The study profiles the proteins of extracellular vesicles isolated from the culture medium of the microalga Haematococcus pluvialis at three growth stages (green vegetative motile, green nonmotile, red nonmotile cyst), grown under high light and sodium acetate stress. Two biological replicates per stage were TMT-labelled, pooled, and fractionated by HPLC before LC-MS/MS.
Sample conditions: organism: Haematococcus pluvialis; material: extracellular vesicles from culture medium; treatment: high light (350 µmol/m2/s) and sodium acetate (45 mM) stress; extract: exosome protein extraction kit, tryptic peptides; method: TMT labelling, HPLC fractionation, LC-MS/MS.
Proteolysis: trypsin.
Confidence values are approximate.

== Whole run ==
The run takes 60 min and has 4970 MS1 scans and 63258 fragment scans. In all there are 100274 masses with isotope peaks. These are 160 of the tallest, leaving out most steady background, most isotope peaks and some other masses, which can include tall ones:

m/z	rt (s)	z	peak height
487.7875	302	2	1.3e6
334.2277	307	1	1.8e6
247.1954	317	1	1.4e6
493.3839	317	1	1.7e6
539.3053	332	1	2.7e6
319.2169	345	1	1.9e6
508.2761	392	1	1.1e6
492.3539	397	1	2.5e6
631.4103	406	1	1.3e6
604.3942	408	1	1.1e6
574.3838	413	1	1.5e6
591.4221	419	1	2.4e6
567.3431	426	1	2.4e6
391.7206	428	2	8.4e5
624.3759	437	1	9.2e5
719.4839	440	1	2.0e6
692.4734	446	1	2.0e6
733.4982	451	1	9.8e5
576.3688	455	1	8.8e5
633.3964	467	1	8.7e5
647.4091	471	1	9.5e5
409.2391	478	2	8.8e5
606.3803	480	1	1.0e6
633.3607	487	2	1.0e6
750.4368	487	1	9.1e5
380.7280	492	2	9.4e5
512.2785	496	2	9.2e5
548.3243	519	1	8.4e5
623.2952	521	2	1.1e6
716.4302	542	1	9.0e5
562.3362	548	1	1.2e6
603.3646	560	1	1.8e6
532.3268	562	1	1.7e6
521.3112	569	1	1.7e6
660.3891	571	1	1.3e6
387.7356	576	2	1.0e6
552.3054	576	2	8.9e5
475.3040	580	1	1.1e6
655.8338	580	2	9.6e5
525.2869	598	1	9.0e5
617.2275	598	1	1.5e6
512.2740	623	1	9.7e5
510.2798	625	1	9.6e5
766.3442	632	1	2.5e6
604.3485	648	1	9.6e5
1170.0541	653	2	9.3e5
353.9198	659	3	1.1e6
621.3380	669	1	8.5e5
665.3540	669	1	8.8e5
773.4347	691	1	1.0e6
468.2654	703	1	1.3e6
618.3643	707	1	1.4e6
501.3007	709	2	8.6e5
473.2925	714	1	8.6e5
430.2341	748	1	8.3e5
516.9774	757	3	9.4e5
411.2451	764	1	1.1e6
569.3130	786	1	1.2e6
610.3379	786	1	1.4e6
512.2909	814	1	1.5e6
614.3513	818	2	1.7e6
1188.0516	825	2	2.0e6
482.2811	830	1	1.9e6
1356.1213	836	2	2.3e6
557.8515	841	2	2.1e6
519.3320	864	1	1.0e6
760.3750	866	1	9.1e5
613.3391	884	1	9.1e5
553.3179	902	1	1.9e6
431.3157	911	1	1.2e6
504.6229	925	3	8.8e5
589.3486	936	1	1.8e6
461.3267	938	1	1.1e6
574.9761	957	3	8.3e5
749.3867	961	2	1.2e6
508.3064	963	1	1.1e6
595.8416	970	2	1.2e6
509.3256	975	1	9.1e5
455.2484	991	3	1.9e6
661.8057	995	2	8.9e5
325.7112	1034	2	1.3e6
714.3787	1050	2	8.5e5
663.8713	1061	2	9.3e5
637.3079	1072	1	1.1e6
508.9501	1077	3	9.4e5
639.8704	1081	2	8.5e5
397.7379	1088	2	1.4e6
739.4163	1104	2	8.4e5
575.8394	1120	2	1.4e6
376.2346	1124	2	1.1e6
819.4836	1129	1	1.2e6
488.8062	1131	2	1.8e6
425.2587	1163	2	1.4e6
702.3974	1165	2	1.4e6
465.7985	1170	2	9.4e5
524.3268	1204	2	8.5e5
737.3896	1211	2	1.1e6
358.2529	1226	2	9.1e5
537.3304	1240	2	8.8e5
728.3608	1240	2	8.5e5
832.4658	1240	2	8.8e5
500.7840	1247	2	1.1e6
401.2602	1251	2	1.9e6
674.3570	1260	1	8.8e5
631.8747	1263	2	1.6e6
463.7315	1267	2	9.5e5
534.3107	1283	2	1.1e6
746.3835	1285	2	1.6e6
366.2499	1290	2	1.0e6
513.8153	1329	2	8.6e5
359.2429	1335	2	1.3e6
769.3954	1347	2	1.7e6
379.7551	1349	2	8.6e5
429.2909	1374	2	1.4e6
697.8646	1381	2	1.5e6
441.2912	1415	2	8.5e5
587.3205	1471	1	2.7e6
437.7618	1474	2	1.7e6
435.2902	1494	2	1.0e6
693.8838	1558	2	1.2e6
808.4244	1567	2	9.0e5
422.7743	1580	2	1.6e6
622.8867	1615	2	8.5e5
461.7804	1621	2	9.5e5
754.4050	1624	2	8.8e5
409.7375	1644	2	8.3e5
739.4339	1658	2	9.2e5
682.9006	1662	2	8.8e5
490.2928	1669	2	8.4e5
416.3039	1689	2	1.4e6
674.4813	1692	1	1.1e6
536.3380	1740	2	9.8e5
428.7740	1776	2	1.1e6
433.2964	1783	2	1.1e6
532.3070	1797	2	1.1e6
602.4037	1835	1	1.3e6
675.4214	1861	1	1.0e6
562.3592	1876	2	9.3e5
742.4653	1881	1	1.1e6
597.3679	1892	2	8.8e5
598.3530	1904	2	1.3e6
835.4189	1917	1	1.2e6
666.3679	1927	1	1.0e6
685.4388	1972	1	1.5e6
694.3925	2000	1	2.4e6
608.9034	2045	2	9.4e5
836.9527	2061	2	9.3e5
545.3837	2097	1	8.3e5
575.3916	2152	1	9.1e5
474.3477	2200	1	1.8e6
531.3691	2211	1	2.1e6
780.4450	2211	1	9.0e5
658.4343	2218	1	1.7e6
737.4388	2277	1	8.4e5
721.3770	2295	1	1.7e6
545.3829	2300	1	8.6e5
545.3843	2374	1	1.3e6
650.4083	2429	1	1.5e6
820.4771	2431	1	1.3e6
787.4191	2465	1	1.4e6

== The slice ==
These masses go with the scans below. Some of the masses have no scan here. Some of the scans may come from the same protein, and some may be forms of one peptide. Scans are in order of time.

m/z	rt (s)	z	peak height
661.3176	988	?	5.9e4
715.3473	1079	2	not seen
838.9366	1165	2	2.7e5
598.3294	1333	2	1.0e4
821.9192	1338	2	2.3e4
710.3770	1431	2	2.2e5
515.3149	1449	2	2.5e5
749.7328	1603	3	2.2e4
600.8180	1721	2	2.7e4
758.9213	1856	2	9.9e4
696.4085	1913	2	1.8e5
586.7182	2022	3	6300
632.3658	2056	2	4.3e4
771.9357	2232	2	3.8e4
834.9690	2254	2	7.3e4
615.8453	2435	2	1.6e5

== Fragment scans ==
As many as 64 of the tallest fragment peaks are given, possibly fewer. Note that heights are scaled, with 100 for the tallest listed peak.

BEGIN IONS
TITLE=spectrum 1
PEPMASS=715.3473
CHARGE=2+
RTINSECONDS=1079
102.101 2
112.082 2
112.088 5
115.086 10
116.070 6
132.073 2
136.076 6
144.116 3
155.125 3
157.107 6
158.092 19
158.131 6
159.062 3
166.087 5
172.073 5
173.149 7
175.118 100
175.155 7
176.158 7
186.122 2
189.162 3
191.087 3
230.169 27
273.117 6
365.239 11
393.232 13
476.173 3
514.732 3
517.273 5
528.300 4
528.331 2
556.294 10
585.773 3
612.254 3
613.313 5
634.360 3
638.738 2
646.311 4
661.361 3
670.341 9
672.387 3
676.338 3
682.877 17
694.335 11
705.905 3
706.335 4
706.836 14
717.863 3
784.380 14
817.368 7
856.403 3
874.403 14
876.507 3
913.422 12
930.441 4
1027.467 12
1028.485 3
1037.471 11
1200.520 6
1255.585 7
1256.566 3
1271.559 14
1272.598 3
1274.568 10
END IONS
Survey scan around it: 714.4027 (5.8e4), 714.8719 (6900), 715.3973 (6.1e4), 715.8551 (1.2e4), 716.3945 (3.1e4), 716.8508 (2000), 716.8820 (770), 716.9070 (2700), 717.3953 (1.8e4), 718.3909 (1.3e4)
Peaks accounted for: 175.118 = y1+; 517.273 = y4+; 646.311 = y5+; 817.368 = y7+; 874.403 = y8+; 1037.471 = y9+; 393.232 = b1+; 556.294 = b2+; 613.313 = b3+; 670.341 = b4+; 784.380 = b5+; 913.422 = b6+; 1027.467 = b7+; 1255.585 = b9+; 157.107 = y1-H2O+; 158.092 = y1-NH3+; 273.117 = y2-NH3+; 856.403 = y8-H2O+; 365.239 = a1+; 528.300 = a2+; 706.335 = precursor-H2O++; 706.836 = precursor-NH3++; 136.076 = imm. Y; 230.169 = cleaved tag
Call: [TMT6plex]-YYGGNENIDR
Match confidence: confident
From: Serine hydroxymethyltransferase (HaLaN_32158, A0A6A0AIW1, Haematococcus lacustris)

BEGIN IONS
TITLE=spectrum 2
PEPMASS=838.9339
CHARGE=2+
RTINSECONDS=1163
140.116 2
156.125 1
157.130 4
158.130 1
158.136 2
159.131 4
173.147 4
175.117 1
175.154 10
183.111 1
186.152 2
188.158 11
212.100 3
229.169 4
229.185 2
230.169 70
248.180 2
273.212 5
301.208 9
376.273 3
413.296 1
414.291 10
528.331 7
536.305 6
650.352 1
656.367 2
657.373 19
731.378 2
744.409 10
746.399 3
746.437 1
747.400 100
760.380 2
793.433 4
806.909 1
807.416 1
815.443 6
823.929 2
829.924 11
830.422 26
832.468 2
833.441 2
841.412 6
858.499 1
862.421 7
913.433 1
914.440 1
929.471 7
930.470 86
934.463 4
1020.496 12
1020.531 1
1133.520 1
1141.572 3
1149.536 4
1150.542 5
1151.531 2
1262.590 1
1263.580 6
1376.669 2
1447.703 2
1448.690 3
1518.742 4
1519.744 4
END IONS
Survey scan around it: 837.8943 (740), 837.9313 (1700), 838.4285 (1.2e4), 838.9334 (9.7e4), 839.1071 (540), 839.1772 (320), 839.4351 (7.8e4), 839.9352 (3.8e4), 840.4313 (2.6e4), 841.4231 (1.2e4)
Peaks accounted for: 376.273 = y1+; 536.305 = y2+; 650.352 = y3+; 747.400 = y4+; 862.421 = y5+; 1020.496 = y7+; 1149.536 = y8+; 1263.580 = y9+; 1376.669 = y10+; 301.208 = b1+; 414.291 = b2+; 528.331 = b3+; 657.373 = b4+; 744.409 = b5+; 815.443 = b6+; 930.470 = b7+; 1141.572 = b9+; 913.433 = b7-NH3+; 273.212 = a1+; 829.924 = precursor-H2O++; 830.422 = precursor-NH3++; 212.100 = int(PN); 230.169 = cleaved tag; 914.440 = b7-NH3+ iso1; 1150.542 = y8+ iso1
Call: [TMT6plex]-ALNESADPNC[Carbamidomethyl]K[TMT6plex]
Match confidence: confident
From: Malate dehydrogenase (HaLaN_10120, A0A699Z4C0, Haematococcus lacustris)

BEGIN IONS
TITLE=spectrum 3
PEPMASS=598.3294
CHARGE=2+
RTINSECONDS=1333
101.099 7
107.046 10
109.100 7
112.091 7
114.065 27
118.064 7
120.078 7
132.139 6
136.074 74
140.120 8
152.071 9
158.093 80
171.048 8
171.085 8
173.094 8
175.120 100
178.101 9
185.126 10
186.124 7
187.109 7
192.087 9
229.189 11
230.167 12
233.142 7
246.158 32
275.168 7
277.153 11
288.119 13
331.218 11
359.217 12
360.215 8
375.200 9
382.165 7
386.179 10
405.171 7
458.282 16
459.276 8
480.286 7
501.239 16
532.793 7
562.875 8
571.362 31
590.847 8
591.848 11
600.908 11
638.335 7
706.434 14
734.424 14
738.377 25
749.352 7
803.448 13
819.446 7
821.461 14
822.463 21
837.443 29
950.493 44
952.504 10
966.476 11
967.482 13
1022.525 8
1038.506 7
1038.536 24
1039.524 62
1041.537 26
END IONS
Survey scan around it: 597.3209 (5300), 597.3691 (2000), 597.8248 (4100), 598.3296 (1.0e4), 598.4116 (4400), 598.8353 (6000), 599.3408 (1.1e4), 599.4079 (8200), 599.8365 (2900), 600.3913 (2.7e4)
Peaks accounted for: 175.120 = y1+; 246.158 = y2+; 375.200 = y3+; 738.377 = y6+; 837.443 = y7+; 359.217 = b1+; 458.282 = b2+; 571.362 = b3+; 734.424 = b4+; 821.461 = b5+; 950.493 = b6+; 158.093 = y1-NH3+; 819.446 = y7-H2O+; 803.448 = b5-H2O+; 331.218 = a1+; 706.434 = a4+; 277.153 = int(LY); 288.119 = int(SEA); 136.074 = imm. Y
Call: [TMT6plex]-EVLYSEAR
Match confidence: confident
From: Protein kinase domain-containing protein (HaLaN_07290, A0A699YP43, Haematococcus lacustris)

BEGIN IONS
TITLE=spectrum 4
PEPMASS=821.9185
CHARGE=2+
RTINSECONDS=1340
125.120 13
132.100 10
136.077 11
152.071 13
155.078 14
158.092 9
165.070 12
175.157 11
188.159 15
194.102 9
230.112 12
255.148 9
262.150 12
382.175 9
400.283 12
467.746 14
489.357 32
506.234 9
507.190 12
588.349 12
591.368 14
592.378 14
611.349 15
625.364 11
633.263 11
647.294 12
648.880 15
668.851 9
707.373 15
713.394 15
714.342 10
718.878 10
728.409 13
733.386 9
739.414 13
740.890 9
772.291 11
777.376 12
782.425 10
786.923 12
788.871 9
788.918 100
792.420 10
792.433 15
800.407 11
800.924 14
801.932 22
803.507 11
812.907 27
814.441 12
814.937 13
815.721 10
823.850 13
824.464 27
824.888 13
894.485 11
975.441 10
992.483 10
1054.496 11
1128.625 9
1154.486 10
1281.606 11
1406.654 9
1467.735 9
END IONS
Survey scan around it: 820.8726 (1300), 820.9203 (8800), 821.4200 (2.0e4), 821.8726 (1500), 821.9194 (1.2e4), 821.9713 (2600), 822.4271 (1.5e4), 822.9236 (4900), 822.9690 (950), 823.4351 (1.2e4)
Peaks accounted for: 262.150 = y2+; 588.349 = y5+; 1054.496 = b7+; 1281.606 = b9+; 1467.735 = b11+; 158.092 = y1-NH3+; 812.907 = precursor-NH3++; 136.077 = imm. Y
Call: [TMT6plex]-TEENTYSINVSR picked at isotope +1
Match confidence: possible
From: WD_REPEATS_REGION domain-containing protein (HaLaN_12265, A0A699Z2Z3, Haematococcus lacustris), if the peptide is right

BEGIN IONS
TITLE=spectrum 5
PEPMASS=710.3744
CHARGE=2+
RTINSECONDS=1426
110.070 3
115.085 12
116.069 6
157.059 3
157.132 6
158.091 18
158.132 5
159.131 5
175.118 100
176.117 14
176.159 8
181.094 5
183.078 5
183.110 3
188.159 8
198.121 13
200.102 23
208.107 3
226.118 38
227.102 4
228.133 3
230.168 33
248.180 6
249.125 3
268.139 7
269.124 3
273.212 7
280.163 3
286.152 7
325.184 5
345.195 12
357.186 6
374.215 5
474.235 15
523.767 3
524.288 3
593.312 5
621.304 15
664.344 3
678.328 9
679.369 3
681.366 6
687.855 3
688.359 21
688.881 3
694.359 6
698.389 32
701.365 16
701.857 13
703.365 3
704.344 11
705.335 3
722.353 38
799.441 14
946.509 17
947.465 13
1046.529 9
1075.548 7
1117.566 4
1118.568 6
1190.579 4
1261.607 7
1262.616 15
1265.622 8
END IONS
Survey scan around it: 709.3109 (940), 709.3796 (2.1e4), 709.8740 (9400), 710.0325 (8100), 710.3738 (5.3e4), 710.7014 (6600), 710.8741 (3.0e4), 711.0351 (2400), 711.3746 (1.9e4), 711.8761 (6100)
Peaks accounted for: 175.118 = y1+; 374.215 = y3+; 698.389 = y6+; 799.441 = y7+; 946.509 = y8+; 1075.548 = y9+; 345.195 = b1+; 474.235 = b2+; 621.304 = b3+; 722.353 = b4+; 947.465 = b6+; 1046.529 = b7+; 1117.566 = b8+; 158.091 = y1-NH3+; 286.152 = y2-NH3+; 357.186 = y3-NH3+; 681.366 = y6-NH3+; 704.344 = b4-H2O+; 593.312 = a3+; 694.359 = a4+; 701.365 = precursor-H2O++; 701.857 = precursor-NH3++; 198.121 = int(PQ-CO); 200.102 = int(AQ); 226.118 = int(PQ); 228.133 = int(QV); 325.184 = int(PQV); 230.168 = cleaved tag
Call: [TMT6plex]-DEFTPQVAQR
Match confidence: confident
From: Malate dehydrogenase (HaLaN_10120, A0A699Z4C0, Haematococcus lacustris)

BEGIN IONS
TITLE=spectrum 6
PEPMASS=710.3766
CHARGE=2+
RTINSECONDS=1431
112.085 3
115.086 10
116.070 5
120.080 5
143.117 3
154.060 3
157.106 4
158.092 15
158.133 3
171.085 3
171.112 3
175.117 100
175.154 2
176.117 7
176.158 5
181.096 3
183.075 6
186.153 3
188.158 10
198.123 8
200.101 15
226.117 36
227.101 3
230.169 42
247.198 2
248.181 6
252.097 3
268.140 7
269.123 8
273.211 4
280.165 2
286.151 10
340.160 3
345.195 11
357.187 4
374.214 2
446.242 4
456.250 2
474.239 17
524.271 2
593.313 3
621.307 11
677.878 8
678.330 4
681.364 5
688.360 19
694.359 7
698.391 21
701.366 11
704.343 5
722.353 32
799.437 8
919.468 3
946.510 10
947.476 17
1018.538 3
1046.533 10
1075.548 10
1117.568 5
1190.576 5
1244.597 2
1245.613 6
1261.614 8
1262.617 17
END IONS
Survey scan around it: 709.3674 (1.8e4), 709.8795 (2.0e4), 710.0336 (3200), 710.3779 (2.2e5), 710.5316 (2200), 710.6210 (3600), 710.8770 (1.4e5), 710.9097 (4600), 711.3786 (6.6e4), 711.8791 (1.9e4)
The same precursor as scan 5 and at about the same time. Recurring here: that scan's b7+, b8+, y1+, y3+, y6+, y7+, y8+ and y9+.
Peaks accounted for: 175.117 = y1+; 374.214 = y3+; 698.391 = y6+; 799.437 = y7+; 946.510 = y8+; 1075.548 = y9+; 345.195 = b1+; 474.239 = b2+; 621.307 = b3+; 722.353 = b4+; 1046.533 = b7+; 1117.568 = b8+; 1245.613 = b9+; 157.106 = y1-H2O+; 158.092 = y1-NH3+; 286.151 = y2-NH3+; 357.187 = y3-NH3+; 456.250 = y4-NH3+; 681.364 = y6-NH3+; 704.343 = b4-H2O+; 446.242 = a2+; 593.313 = a3+; 694.359 = a4+; 1018.538 = a7+; 701.366 = precursor-H2O++; 143.117 = int(VA-CO); 171.112 = int(VA); 198.123 = int(PQ-CO); 200.101 = int(AQ); 226.117 = int(PQ); 112.085 = imm. R-NH3; 120.080 = imm. F; 230.169 = cleaved tag
Call: [TMT6plex]-DEFTPQVAQR
Match confidence: confident
From: Malate dehydrogenase (HaLaN_10120, A0A699Z4C0, Haematococcus lacustris)

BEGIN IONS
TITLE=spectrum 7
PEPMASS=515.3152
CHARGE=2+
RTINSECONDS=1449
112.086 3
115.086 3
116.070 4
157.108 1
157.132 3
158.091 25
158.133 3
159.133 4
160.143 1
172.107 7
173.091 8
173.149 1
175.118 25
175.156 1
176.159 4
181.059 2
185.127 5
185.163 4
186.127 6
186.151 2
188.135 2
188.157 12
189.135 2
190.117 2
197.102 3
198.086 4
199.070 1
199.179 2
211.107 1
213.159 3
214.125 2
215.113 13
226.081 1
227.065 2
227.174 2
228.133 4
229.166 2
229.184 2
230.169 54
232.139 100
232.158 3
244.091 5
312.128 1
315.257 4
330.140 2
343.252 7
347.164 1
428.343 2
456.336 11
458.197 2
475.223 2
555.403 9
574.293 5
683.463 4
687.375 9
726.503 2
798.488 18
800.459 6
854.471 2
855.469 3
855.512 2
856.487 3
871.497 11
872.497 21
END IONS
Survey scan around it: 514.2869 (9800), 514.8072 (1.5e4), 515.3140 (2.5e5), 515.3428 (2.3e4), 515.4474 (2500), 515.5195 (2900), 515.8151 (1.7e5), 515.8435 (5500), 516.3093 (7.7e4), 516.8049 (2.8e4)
Peaks accounted for: 175.118 = y1+; 232.139 = y2+; 347.164 = y3+; 475.223 = y4+; 574.293 = y5+; 687.375 = y6+; 343.252 = b1+; 456.336 = b2+; 555.403 = b3+; 683.463 = b4+; 798.488 = b5+; 855.512 = b6+; 157.108 = y1-H2O+; 158.091 = y1-NH3+; 215.113 = y2-NH3+; 330.140 = y3-NH3+; 458.197 = y4-NH3+; 315.257 = a1+; 428.343 = a2+; 185.163 = int(IV-CO); 213.159 = int(IV); 228.133 = int(VQ); 244.091 = int(QD); 112.086 = imm. R-NH3; 230.169 = cleaved tag
Call: [TMT6plex]-LIVQDGR
Match confidence: probable
From: WW domain-containing protein (HaLaN_11147, A0A699Z762, Haematococcus lacustris)

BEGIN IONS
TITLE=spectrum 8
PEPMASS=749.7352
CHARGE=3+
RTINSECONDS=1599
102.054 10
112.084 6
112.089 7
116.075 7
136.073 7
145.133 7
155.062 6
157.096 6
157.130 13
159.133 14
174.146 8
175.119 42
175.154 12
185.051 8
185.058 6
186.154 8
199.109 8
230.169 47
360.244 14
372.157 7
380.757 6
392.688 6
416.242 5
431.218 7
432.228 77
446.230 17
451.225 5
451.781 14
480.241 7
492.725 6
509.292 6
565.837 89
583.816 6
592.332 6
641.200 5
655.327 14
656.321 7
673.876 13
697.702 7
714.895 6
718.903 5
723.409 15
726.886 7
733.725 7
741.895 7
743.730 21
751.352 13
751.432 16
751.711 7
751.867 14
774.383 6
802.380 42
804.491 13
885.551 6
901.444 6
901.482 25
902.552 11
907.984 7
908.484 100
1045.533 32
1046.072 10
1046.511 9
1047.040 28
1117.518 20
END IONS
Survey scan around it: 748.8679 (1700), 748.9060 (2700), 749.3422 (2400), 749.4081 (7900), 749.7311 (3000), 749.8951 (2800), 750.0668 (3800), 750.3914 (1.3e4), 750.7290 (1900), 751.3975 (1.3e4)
Peaks accounted for: 175.119 = y1+; 446.230 = y4+; 902.552 = y6+; 451.781 = y6++; 509.292 = y7++; 565.837 = y8++; 673.876 = y10++; 723.409 = y11++; 908.484 = y15++; 432.228 = b2+; 802.380 = b6+; 901.444 = b7+; 1117.518 = b9+; 901.482 = b13++; 714.895 = y11-NH3++; 655.327 = b5-H2O+; 774.383 = a6+; 743.730 = precursor-H2O+++; 102.054 = imm. E; 230.169 = cleaved tag
Call: [TMT6plex]-SDPGSEVTDIDVK[TMT6plex]PSSR
Match confidence: confident
From: Uncharacterized protein (HaLaN_21183, A0A699ZNN9, Haematococcus lacustris)

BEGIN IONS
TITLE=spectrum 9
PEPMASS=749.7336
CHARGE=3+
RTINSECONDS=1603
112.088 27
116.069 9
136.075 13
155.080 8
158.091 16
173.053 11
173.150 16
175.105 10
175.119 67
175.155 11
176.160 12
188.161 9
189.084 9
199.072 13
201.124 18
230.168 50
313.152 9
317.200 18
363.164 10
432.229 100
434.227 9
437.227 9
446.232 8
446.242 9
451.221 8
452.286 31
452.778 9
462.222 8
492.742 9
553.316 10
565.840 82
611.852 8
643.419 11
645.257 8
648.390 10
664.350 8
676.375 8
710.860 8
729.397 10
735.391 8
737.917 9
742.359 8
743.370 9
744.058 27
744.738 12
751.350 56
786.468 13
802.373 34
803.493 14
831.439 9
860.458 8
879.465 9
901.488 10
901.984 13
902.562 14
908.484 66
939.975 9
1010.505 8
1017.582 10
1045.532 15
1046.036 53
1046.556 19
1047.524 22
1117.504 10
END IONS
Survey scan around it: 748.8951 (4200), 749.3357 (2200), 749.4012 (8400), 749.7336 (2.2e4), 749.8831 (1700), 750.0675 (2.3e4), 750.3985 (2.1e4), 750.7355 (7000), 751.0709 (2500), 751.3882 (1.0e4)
Same precursor as scan 8 and at about the same time. Shared peaks include scan 8's b6+, b9+, b13++, y1+, y4+, y6+, y8++ and y15++.
Peaks accounted for: 175.119 = y1+; 446.232 = y4+; 803.493 = y5+; 902.562 = y6+; 1017.582 = y7+; 565.840 = y8++; 831.439 = y13++; 908.484 = y15++; 317.200 = b1+; 432.229 = b2+; 802.373 = b6+; 1117.504 = b9+; 901.488 = b13++; 158.091 = y1-NH3+; 786.468 = y5-NH3+; 744.058 = precursor-NH3+++; 155.080 = int(PG); 201.124 = int(VT); 112.088 = imm. R-NH3; 230.168 = cleaved tag; 901.984 = b13++ iso1
Call: [TMT6plex]-SDPGSEVTDIDVK[TMT6plex]PSSR
Match confidence: confident
From: Uncharacterized protein (HaLaN_21183, A0A699ZNN9, Haematococcus lacustris)

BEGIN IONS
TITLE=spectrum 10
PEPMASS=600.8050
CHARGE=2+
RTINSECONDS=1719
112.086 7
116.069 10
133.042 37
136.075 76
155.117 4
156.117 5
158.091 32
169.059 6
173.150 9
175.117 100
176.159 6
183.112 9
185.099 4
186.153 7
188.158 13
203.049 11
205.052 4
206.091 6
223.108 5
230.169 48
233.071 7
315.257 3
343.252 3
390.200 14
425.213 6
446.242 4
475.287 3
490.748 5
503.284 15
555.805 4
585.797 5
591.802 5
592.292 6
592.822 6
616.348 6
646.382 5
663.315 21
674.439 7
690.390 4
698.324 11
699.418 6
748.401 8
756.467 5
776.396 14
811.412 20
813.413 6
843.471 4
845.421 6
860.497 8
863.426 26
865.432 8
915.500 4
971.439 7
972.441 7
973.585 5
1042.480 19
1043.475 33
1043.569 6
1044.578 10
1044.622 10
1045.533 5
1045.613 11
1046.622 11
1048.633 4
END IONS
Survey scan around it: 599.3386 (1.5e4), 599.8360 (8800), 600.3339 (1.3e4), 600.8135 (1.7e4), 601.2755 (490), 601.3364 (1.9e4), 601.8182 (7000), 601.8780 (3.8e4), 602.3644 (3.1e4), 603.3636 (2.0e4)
Peaks accounted for: 175.117 = y1+; 425.213 = y3+; 698.324 = y5+; 811.412 = y6+; 390.200 = b1+; 503.284 = b2+; 663.315 = b3+; 776.396 = b4+; 863.426 = b5+; 158.091 = y1-NH3+; 845.421 = b5-H2O+; 475.287 = a2+; 748.401 = a4+; 591.802 = precursor-H2O++; 592.292 = precursor-NH3++; 112.086 = imm. R-NH3; 133.042 = imm. C(cam); 136.075 = imm. Y; 230.169 = cleaved tag
Call: [TMT6plex]-C[Carbamidomethyl]IC[Carbamidomethyl]LSYR
Match confidence: probable
From: P-type Ca(2+) transporter (HaLaN_05580, A0A699YLT4, Haematococcus lacustris)

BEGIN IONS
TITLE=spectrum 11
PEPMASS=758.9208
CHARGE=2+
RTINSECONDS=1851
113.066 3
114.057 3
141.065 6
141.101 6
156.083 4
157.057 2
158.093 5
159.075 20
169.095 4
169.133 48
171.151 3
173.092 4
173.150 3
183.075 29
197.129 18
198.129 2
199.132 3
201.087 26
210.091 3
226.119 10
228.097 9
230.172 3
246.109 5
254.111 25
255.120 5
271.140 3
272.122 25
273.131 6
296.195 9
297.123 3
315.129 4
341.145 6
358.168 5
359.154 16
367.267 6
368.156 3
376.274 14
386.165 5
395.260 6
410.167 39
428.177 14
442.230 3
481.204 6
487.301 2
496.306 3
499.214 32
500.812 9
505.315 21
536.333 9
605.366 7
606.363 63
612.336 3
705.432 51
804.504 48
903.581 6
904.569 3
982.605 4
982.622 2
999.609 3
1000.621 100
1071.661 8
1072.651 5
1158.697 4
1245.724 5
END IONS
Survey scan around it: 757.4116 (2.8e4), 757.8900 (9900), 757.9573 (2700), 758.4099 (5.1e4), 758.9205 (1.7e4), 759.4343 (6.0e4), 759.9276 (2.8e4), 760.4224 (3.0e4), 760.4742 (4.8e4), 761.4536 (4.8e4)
Peaks accounted for: 376.274 = y1+; 505.315 = y2+; 606.363 = y3+; 705.432 = y4+; 804.504 = y5+; 903.581 = y6+; 1000.621 = y7+; 500.812 = y7++; 1071.661 = y8+; 536.333 = y8++; 1158.697 = y9+; 1245.724 = y10+; 114.057 = b1+; 201.087 = b2+; 272.122 = b3+; 359.154 = b4+; 487.301 = y2-H2O+; 982.605 = y7-H2O+; 183.075 = b2-H2O+; 254.111 = b3-H2O+; 341.145 = b4-H2O+; 428.177 = b5-H2O+; 499.214 = b6-H2O+; 173.092 = a2+; 141.065 = int(SA-H2O); 141.101 = int(AP-CO); 159.075 = int(SA); 169.095 = int(AP); 169.133 = int(PV-CO); 197.129 = int(PV); 228.097 = int(SAS-H2O); 246.109 = int(SAS); 296.195 = int(PVV); 230.172 = cleaved tag
Call: [Acetyl]-ASASSAPVVVTEK[TMT6plex]
Match confidence: confident
From: Uncharacterized protein (HaLaN_25103, A0A699ZZP4, Haematococcus lacustris)

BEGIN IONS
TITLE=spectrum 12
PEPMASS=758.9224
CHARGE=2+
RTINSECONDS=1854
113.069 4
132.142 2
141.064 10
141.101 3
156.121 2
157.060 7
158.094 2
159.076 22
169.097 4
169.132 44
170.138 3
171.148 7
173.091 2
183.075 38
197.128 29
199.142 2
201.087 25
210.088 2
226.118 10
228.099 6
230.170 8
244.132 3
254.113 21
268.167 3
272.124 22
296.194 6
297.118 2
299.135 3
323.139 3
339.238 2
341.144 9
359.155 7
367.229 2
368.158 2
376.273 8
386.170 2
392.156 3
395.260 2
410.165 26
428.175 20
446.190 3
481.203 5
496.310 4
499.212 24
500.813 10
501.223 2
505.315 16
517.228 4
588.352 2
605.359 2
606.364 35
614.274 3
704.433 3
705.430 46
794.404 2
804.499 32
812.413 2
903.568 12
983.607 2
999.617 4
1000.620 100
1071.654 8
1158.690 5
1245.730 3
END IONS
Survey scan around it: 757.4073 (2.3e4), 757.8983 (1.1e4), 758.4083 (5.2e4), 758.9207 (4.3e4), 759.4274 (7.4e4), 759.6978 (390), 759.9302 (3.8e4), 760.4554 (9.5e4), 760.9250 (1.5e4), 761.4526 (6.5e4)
Same precursor as scan 11 and at about the same time. The peaks in common include that scan's y4+, y5+, y6+, y7+, y7++, y8+, y9+ and y10+.
Peaks accounted for: 376.273 = y1+; 505.315 = y2+; 606.364 = y3+; 705.430 = y4+; 804.499 = y5+; 903.568 = y6+; 1000.620 = y7+; 500.813 = y7++; 1071.654 = y8+; 1158.690 = y9+; 1245.730 = y10+; 201.087 = b2+; 272.124 = b3+; 359.155 = b4+; 446.190 = b5+; 517.228 = b6+; 614.274 = b7+; 812.413 = b9+; 588.352 = y3-H2O+; 983.607 = y7-NH3+; 183.075 = b2-H2O+; 254.113 = b3-H2O+; 341.144 = b4-H2O+; 428.175 = b5-H2O+; 499.212 = b6-H2O+; 794.404 = b9-H2O+; 173.091 = a2+; 244.132 = a3+; 141.064 = int(SA-H2O); 141.101 = int(AP-CO); 159.076 = int(SA); 169.097 = int(AP); 169.132 = int(PV-CO); 171.148 = int(VV-CO); 197.128 = int(PV); 199.142 = int(VV); 268.167 = int(APV); 296.194 = int(PVV); 496.310 = int(PVVVT); 230.170 = cleaved tag
Call: [Acetyl]-ASASSAPVVVTEK[TMT6plex]
Match confidence: confident
From: Uncharacterized protein (HaLaN_25103, A0A699ZZP4, Haematococcus lacustris)

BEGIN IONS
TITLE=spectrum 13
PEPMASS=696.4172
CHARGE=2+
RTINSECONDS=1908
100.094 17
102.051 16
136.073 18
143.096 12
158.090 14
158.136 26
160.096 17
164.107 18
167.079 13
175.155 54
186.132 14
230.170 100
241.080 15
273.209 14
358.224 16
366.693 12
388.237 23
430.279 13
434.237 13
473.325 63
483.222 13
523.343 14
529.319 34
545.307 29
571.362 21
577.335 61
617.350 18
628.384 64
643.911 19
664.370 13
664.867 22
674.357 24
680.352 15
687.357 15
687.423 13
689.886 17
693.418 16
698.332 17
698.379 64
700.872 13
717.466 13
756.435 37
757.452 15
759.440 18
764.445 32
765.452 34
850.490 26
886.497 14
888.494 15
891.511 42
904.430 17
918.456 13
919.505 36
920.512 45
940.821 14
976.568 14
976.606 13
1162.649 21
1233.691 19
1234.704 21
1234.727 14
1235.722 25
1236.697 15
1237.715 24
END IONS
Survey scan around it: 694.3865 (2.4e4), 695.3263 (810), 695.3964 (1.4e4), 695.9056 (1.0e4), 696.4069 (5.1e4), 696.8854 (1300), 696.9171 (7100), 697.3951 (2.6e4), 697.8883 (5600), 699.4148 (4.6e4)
Peaks accounted for: 473.325 = y2+; 693.418 = y4+; 764.445 = y5+; 976.606 = y7+; 529.319 = b3+; 628.384 = b4+; 756.435 = b6+; 919.505 = b7+; 388.237 = a2+; 891.511 = a7+; 687.423 = precursor-H2O++; 136.073 = imm. Y; 230.170 = cleaved tag
Call: [TMT6plex]-DALVAGYPK[TMT6plex]
Match confidence: confident
From: Conserved oligomeric Golgi complex subunit 5 helical domain-containing protein (HaLaN_13759, A0A699ZE80, Haematococcus lacustris)

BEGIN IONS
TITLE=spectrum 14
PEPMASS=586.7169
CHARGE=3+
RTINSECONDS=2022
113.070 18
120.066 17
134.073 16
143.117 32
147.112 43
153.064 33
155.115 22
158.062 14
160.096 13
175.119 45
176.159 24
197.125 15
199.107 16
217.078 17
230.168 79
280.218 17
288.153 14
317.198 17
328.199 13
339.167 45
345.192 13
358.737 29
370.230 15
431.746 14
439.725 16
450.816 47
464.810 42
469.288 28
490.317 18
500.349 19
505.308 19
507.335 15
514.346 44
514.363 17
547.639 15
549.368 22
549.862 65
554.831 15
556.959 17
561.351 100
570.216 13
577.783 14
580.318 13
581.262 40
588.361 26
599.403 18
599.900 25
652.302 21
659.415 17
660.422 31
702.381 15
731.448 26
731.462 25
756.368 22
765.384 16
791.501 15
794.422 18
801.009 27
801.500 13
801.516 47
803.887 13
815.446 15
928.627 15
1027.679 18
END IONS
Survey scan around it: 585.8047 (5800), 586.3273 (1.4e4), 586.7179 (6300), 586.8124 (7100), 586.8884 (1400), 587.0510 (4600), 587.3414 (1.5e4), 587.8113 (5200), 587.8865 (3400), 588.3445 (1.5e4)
Peaks accounted for: 490.317 = y2+; 561.351 = y3+; 660.422 = y4+; 731.462 = y5+; 358.737 = b2++; 928.627 = b4+; 464.810 = b4++; 1027.679 = b5+; 514.346 = b5++; 549.862 = b6++; 599.403 = b7++; 230.168 = cleaved tag; 599.900 = b7++ iso1
Call: [TMT6plex]-K[TMT6plex]EVLVAVANK[TMT6plex]
Match confidence: confident
From: Glycosyltransferase (HaLaN_11531, A0A699Z7R9, Haematococcus lacustris)

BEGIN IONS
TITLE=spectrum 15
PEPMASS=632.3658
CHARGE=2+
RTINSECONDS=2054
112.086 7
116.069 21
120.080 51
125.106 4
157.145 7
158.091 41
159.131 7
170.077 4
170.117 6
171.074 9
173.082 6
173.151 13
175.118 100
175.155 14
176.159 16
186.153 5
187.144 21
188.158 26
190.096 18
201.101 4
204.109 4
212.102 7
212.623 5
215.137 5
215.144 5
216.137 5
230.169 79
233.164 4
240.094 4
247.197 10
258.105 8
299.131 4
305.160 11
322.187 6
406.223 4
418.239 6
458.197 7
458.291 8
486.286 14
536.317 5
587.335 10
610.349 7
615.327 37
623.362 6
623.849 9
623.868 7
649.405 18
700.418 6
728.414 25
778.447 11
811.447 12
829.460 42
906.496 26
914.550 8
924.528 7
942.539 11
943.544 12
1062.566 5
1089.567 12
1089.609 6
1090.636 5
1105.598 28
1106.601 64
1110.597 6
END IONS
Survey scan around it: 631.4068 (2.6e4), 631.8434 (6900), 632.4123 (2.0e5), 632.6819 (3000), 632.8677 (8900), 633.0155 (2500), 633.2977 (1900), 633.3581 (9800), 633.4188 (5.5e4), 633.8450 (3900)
Peaks accounted for: 175.118 = y1+; 322.187 = y2+; 536.317 = y4+; 649.405 = y5+; 778.447 = y6+; 906.496 = y7+; 486.286 = b2+; 615.327 = b3+; 728.414 = b4+; 829.460 = b5+; 942.539 = b6+; 1089.609 = b7+; 158.091 = y1-NH3+; 305.160 = y2-NH3+; 418.239 = y3-NH3+; 811.447 = b5-H2O+; 924.528 = b6-H2O+; 458.291 = a2+; 587.335 = a3+; 700.418 = a4+; 914.550 = a6+; 623.362 = precursor-H2O++; 623.849 = precursor-NH3++; 187.144 = int(IT-CO); 215.137 = int(IT); 112.086 = imm. R-NH3; 120.080 = imm. F; 230.169 = cleaved tag; 623.868 = precursor-H2O++ iso1; 943.544 = b6+ iso1
Call: [TMT6plex]-QQEITLFR
Match confidence: confident
From: Subunit of retromer complex (HaLaN_02858, A0A699YD05, Haematococcus lacustris)

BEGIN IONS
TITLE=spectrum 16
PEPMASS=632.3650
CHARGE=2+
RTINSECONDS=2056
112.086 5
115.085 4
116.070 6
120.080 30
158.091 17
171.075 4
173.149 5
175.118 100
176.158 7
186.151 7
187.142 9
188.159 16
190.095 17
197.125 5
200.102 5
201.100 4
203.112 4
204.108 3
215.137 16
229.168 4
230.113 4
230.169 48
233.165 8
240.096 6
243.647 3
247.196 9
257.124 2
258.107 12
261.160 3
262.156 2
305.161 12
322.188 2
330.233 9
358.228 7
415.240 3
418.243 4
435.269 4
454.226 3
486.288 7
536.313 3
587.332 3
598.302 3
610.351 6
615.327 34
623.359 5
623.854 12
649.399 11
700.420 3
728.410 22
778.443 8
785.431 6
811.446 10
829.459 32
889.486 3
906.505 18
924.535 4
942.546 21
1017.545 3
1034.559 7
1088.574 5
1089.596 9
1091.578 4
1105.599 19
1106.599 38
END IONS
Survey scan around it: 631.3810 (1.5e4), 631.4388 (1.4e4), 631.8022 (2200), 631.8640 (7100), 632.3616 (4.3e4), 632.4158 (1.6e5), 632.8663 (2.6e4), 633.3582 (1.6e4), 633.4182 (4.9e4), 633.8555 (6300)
The same precursor as scan 15 and at about the same time. Recurring here: that scan's b6+, b7+, y1+, y2+, y4+, y5+, y6+ and y7+.
Peaks accounted for: 175.118 = y1+; 322.188 = y2+; 435.269 = y3+; 536.313 = y4+; 649.399 = y5+; 778.443 = y6+; 906.505 = y7+; 358.228 = b1+; 486.288 = b2+; 615.327 = b3+; 728.410 = b4+; 829.459 = b5+; 942.546 = b6+; 1089.596 = b7+; 158.091 = y1-NH3+; 305.161 = y2-NH3+; 418.243 = y3-NH3+; 889.486 = y7-NH3+; 598.302 = b3-NH3+; 811.446 = b5-H2O+; 924.535 = b6-H2O+; 330.233 = a1+; 587.332 = a3+; 700.420 = a4+; 623.359 = precursor-H2O++; 623.854 = precursor-NH3++; 187.142 = int(IT-CO); 215.137 = int(IT); 230.113 = int(QE-CO); 233.165 = int(LF-CO); 240.096 = int(QE-H2O); 258.107 = int(QE); 261.160 = int(LF); 112.086 = imm. R-NH3; 120.080 = imm. F; 230.169 = cleaved tag
Call: [TMT6plex]-QQEITLFR
Match confidence: confident
From: Subunit of retromer complex (HaLaN_02858, A0A699YD05, Haematococcus lacustris)

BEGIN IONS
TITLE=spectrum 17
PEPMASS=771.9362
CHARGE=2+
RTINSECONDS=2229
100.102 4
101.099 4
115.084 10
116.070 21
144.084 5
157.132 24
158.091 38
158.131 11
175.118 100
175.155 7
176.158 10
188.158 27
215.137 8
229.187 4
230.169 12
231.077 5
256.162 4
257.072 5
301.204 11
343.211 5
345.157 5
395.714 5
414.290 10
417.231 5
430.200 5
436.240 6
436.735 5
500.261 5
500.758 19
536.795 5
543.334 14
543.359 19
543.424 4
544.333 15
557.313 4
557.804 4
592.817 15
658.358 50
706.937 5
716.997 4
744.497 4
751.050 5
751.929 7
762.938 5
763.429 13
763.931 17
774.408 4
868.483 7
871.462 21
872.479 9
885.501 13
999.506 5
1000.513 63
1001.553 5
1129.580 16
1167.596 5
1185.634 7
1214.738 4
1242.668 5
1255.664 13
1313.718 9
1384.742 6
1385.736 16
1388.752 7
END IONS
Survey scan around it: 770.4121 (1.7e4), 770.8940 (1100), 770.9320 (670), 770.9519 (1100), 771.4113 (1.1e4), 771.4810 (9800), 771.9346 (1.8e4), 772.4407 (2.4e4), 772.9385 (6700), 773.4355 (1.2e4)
Peaks accounted for: 175.118 = y1+; 543.359 = y5+; 885.501 = y8+; 1129.580 = y10+; 1242.668 = y11+; 301.204 = b1+; 414.290 = b2+; 543.334 = b3+; 658.358 = b4+; 871.462 = b6+; 1000.513 = b7+; 1255.664 = b10+; 158.091 = y1-NH3+; 868.483 = y8-NH3+; 1167.596 = b9-NH3+; 762.938 = precursor-H2O++; 763.429 = precursor-NH3++; 256.162 = int(IAA); 230.169 = cleaved tag; 763.931 = precursor-NH3++ iso1
Call: [TMT6plex]-ALEDNVEIAAIR
Match confidence: confident
From: Serine hydroxymethyltransferase (HaLaN_32158, A0A6A0AIW1, Haematococcus lacustris)

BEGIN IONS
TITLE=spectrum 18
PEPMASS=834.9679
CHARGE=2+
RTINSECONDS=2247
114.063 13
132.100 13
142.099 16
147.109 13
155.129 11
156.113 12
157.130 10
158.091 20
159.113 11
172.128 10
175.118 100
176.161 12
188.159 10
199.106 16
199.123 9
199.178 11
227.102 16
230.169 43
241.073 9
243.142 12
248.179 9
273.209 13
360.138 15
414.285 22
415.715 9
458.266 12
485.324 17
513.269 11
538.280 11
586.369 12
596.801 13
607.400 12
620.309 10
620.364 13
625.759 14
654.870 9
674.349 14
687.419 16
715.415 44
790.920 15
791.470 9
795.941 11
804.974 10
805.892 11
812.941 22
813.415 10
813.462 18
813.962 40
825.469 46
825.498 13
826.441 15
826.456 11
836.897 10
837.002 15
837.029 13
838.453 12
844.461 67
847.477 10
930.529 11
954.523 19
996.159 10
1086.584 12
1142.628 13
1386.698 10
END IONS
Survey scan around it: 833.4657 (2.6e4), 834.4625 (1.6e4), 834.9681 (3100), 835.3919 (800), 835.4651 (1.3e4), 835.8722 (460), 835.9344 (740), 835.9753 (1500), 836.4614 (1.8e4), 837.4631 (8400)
Peaks accounted for: 175.118 = y1+; 825.469 = y7+; 954.523 = y8+; 414.285 = b2+; 485.324 = b3+; 586.369 = b4+; 715.415 = b5+; 844.461 = b6+; 158.091 = y1-NH3+; 826.441 = b6-H2O+; 273.209 = a1+; 687.419 = a5+; 826.456 = precursor-NH3++; 360.138 = int(TEE); 538.280 = int(PTPEL); 230.169 = cleaved tag
Call: [TMT6plex]-ALATEEPTPELLR
Match confidence: confident
From: Calcium-transporting ATPase (HaLaN_13087, A0A699Z4Z3, Haematococcus lacustris)

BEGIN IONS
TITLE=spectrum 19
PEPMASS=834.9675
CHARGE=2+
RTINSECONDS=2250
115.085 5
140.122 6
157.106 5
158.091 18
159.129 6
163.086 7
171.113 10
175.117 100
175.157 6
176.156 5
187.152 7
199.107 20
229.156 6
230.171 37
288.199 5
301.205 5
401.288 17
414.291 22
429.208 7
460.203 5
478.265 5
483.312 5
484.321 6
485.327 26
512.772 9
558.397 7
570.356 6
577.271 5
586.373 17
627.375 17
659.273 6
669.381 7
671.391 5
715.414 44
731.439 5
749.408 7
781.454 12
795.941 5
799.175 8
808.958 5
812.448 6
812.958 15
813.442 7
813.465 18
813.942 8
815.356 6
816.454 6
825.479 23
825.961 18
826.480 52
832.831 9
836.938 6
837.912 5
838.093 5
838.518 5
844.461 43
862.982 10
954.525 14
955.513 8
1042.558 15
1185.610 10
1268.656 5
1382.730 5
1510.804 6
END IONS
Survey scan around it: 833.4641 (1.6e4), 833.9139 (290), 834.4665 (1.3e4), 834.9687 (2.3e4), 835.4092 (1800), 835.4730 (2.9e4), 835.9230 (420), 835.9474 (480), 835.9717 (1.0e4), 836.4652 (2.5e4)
The same precursor as scan 18 and at about the same time. Shared peaks include scan 18's b2+, b3+, b4+, b5+, b6+, y1+, y7+ and y8+.
Peaks accounted for: 175.117 = y1+; 288.199 = y2+; 401.288 = y3+; 627.375 = y5+; 825.479 = y7+; 954.525 = y8+; 301.205 = b1+; 414.291 = b2+; 485.327 = b3+; 586.373 = b4+; 715.414 = b5+; 844.461 = b6+; 1042.558 = b8+; 1268.656 = b10+; 157.106 = y1-H2O+; 158.091 = y1-NH3+; 825.961 = precursor-H2O++; 171.113 = int(PT-CO); 199.107 = int(PT); 230.171 = cleaved tag
Call: [TMT6plex]-ALATEEPTPELLR
Match confidence: confident
From: Calcium-transporting ATPase (HaLaN_13087, A0A699Z4Z3, Haematococcus lacustris)

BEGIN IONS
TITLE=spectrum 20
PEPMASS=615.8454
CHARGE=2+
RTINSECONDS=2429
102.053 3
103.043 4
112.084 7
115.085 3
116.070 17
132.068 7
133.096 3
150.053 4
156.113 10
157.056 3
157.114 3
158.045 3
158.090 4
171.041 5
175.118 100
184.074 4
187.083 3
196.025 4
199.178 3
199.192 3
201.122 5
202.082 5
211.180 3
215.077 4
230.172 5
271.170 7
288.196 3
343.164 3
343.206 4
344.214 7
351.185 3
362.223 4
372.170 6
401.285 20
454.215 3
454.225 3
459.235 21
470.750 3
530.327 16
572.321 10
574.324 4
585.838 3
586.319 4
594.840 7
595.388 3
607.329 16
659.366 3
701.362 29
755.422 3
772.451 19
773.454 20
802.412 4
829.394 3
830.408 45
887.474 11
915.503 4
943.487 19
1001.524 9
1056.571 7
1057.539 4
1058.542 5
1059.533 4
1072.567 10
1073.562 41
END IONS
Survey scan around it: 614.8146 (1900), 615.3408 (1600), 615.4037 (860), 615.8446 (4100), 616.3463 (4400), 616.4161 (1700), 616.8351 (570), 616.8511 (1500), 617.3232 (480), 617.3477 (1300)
Peaks accounted for: 175.118 = y1+; 401.285 = y3+; 530.327 = y4+; 659.366 = y5+; 772.451 = y6+; 887.474 = y7+; 344.214 = b1+; 459.235 = b2+; 572.321 = b3+; 701.362 = b4+; 830.408 = b5+; 943.487 = b6+; 1056.571 = b7+; 158.090 = y1-NH3+; 755.422 = y6-NH3+; 802.412 = a5+; 607.329 = precursor-NH3++; 102.053 = imm. E
Call: [TMT6plex]-NDLEELLR
Match confidence: probable
From: Glycosyltransferase (HaLaN_11531, A0A699Z7R9, Haematococcus lacustris)

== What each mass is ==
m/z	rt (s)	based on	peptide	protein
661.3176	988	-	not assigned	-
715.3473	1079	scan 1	[TMT6plex]-YYGGNENIDR	Serine hydroxymethyltransferase (A0A6A0AIW1)
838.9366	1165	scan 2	[TMT6plex]-ALNESADPNC[Carbamidomethyl]K[TMT6plex]	Malate dehydrogenase (A0A699Z4C0)
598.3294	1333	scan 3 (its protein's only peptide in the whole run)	[TMT6plex]-EVLYSEAR	Protein kinase domain-containing protein (A0A699YP43) (rests on one peptide)
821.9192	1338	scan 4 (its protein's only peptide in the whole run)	[TMT6plex]-TEENTYSINVSR picked at isotope +1 (only a guess)	WD_REPEATS_REGION domain-containing protein (A0A699Z2Z3), if the peptide is right (rests on one peptide)
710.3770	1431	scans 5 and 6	[TMT6plex]-DEFTPQVAQR	Malate dehydrogenase (A0A699Z4C0)
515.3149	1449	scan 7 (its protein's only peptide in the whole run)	[TMT6plex]-LIVQDGR	WW domain-containing protein (A0A699Z762) (rests on one peptide)
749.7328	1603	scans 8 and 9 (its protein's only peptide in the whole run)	[TMT6plex]-SDPGSEVTDIDVK[TMT6plex]PSSR	Uncharacterized protein (A0A699ZNN9) (rests on one peptide)
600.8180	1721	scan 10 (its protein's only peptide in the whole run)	[TMT6plex]-C[Carbamidomethyl]IC[Carbamidomethyl]LSYR	P-type Ca(2+) transporter (A0A699YLT4) (rests on one peptide)
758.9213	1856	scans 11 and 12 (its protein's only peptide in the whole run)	[Acetyl]-ASASSAPVVVTEK[TMT6plex]	Uncharacterized protein (A0A699ZZP4) (rests on one peptide)
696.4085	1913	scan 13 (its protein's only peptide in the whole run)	[TMT6plex]-DALVAGYPK[TMT6plex]	Conserved oligomeric Golgi complex subunit 5 helical domain-containing protein (A0A699ZE80) (rests on one peptide)
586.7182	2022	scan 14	[TMT6plex]-K[TMT6plex]EVLVAVANK[TMT6plex]	Glycosyltransferase (A0A699Z7R9)
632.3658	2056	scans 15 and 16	[TMT6plex]-QQEITLFR	Subunit of retromer complex (A0A699YD05)
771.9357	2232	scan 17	[TMT6plex]-ALEDNVEIAAIR	Serine hydroxymethyltransferase (A0A6A0AIW1)
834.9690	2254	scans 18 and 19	[TMT6plex]-ALATEEPTPELLR	Calcium-transporting ATPase (A0A699Z4Z3)
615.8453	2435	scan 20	[TMT6plex]-NDLEELLR	Glycosyltransferase (A0A699Z7R9)

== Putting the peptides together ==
- Scans 1 and 17: 2 peptides of Serine hydroxymethyltransferase (HaLaN_32158, A0A6A0AIW1, Haematococcus lacustris). These scans cover residues 60-69 and 430-441 of its 459 residues.
- Scans 2, 5 and 6: 2 peptides of Malate dehydrogenase (HaLaN_10120, A0A699Z4C0, Haematococcus lacustris). These scans cover residues 155-165 and 257-266 of its 360 residues.
- Scans 14 and 20: 2 peptides of Glycosyltransferase (HaLaN_11531, A0A699Z7R9, Haematococcus lacustris). These scans cover residues 92-99 and 105-114 of its 382 residues.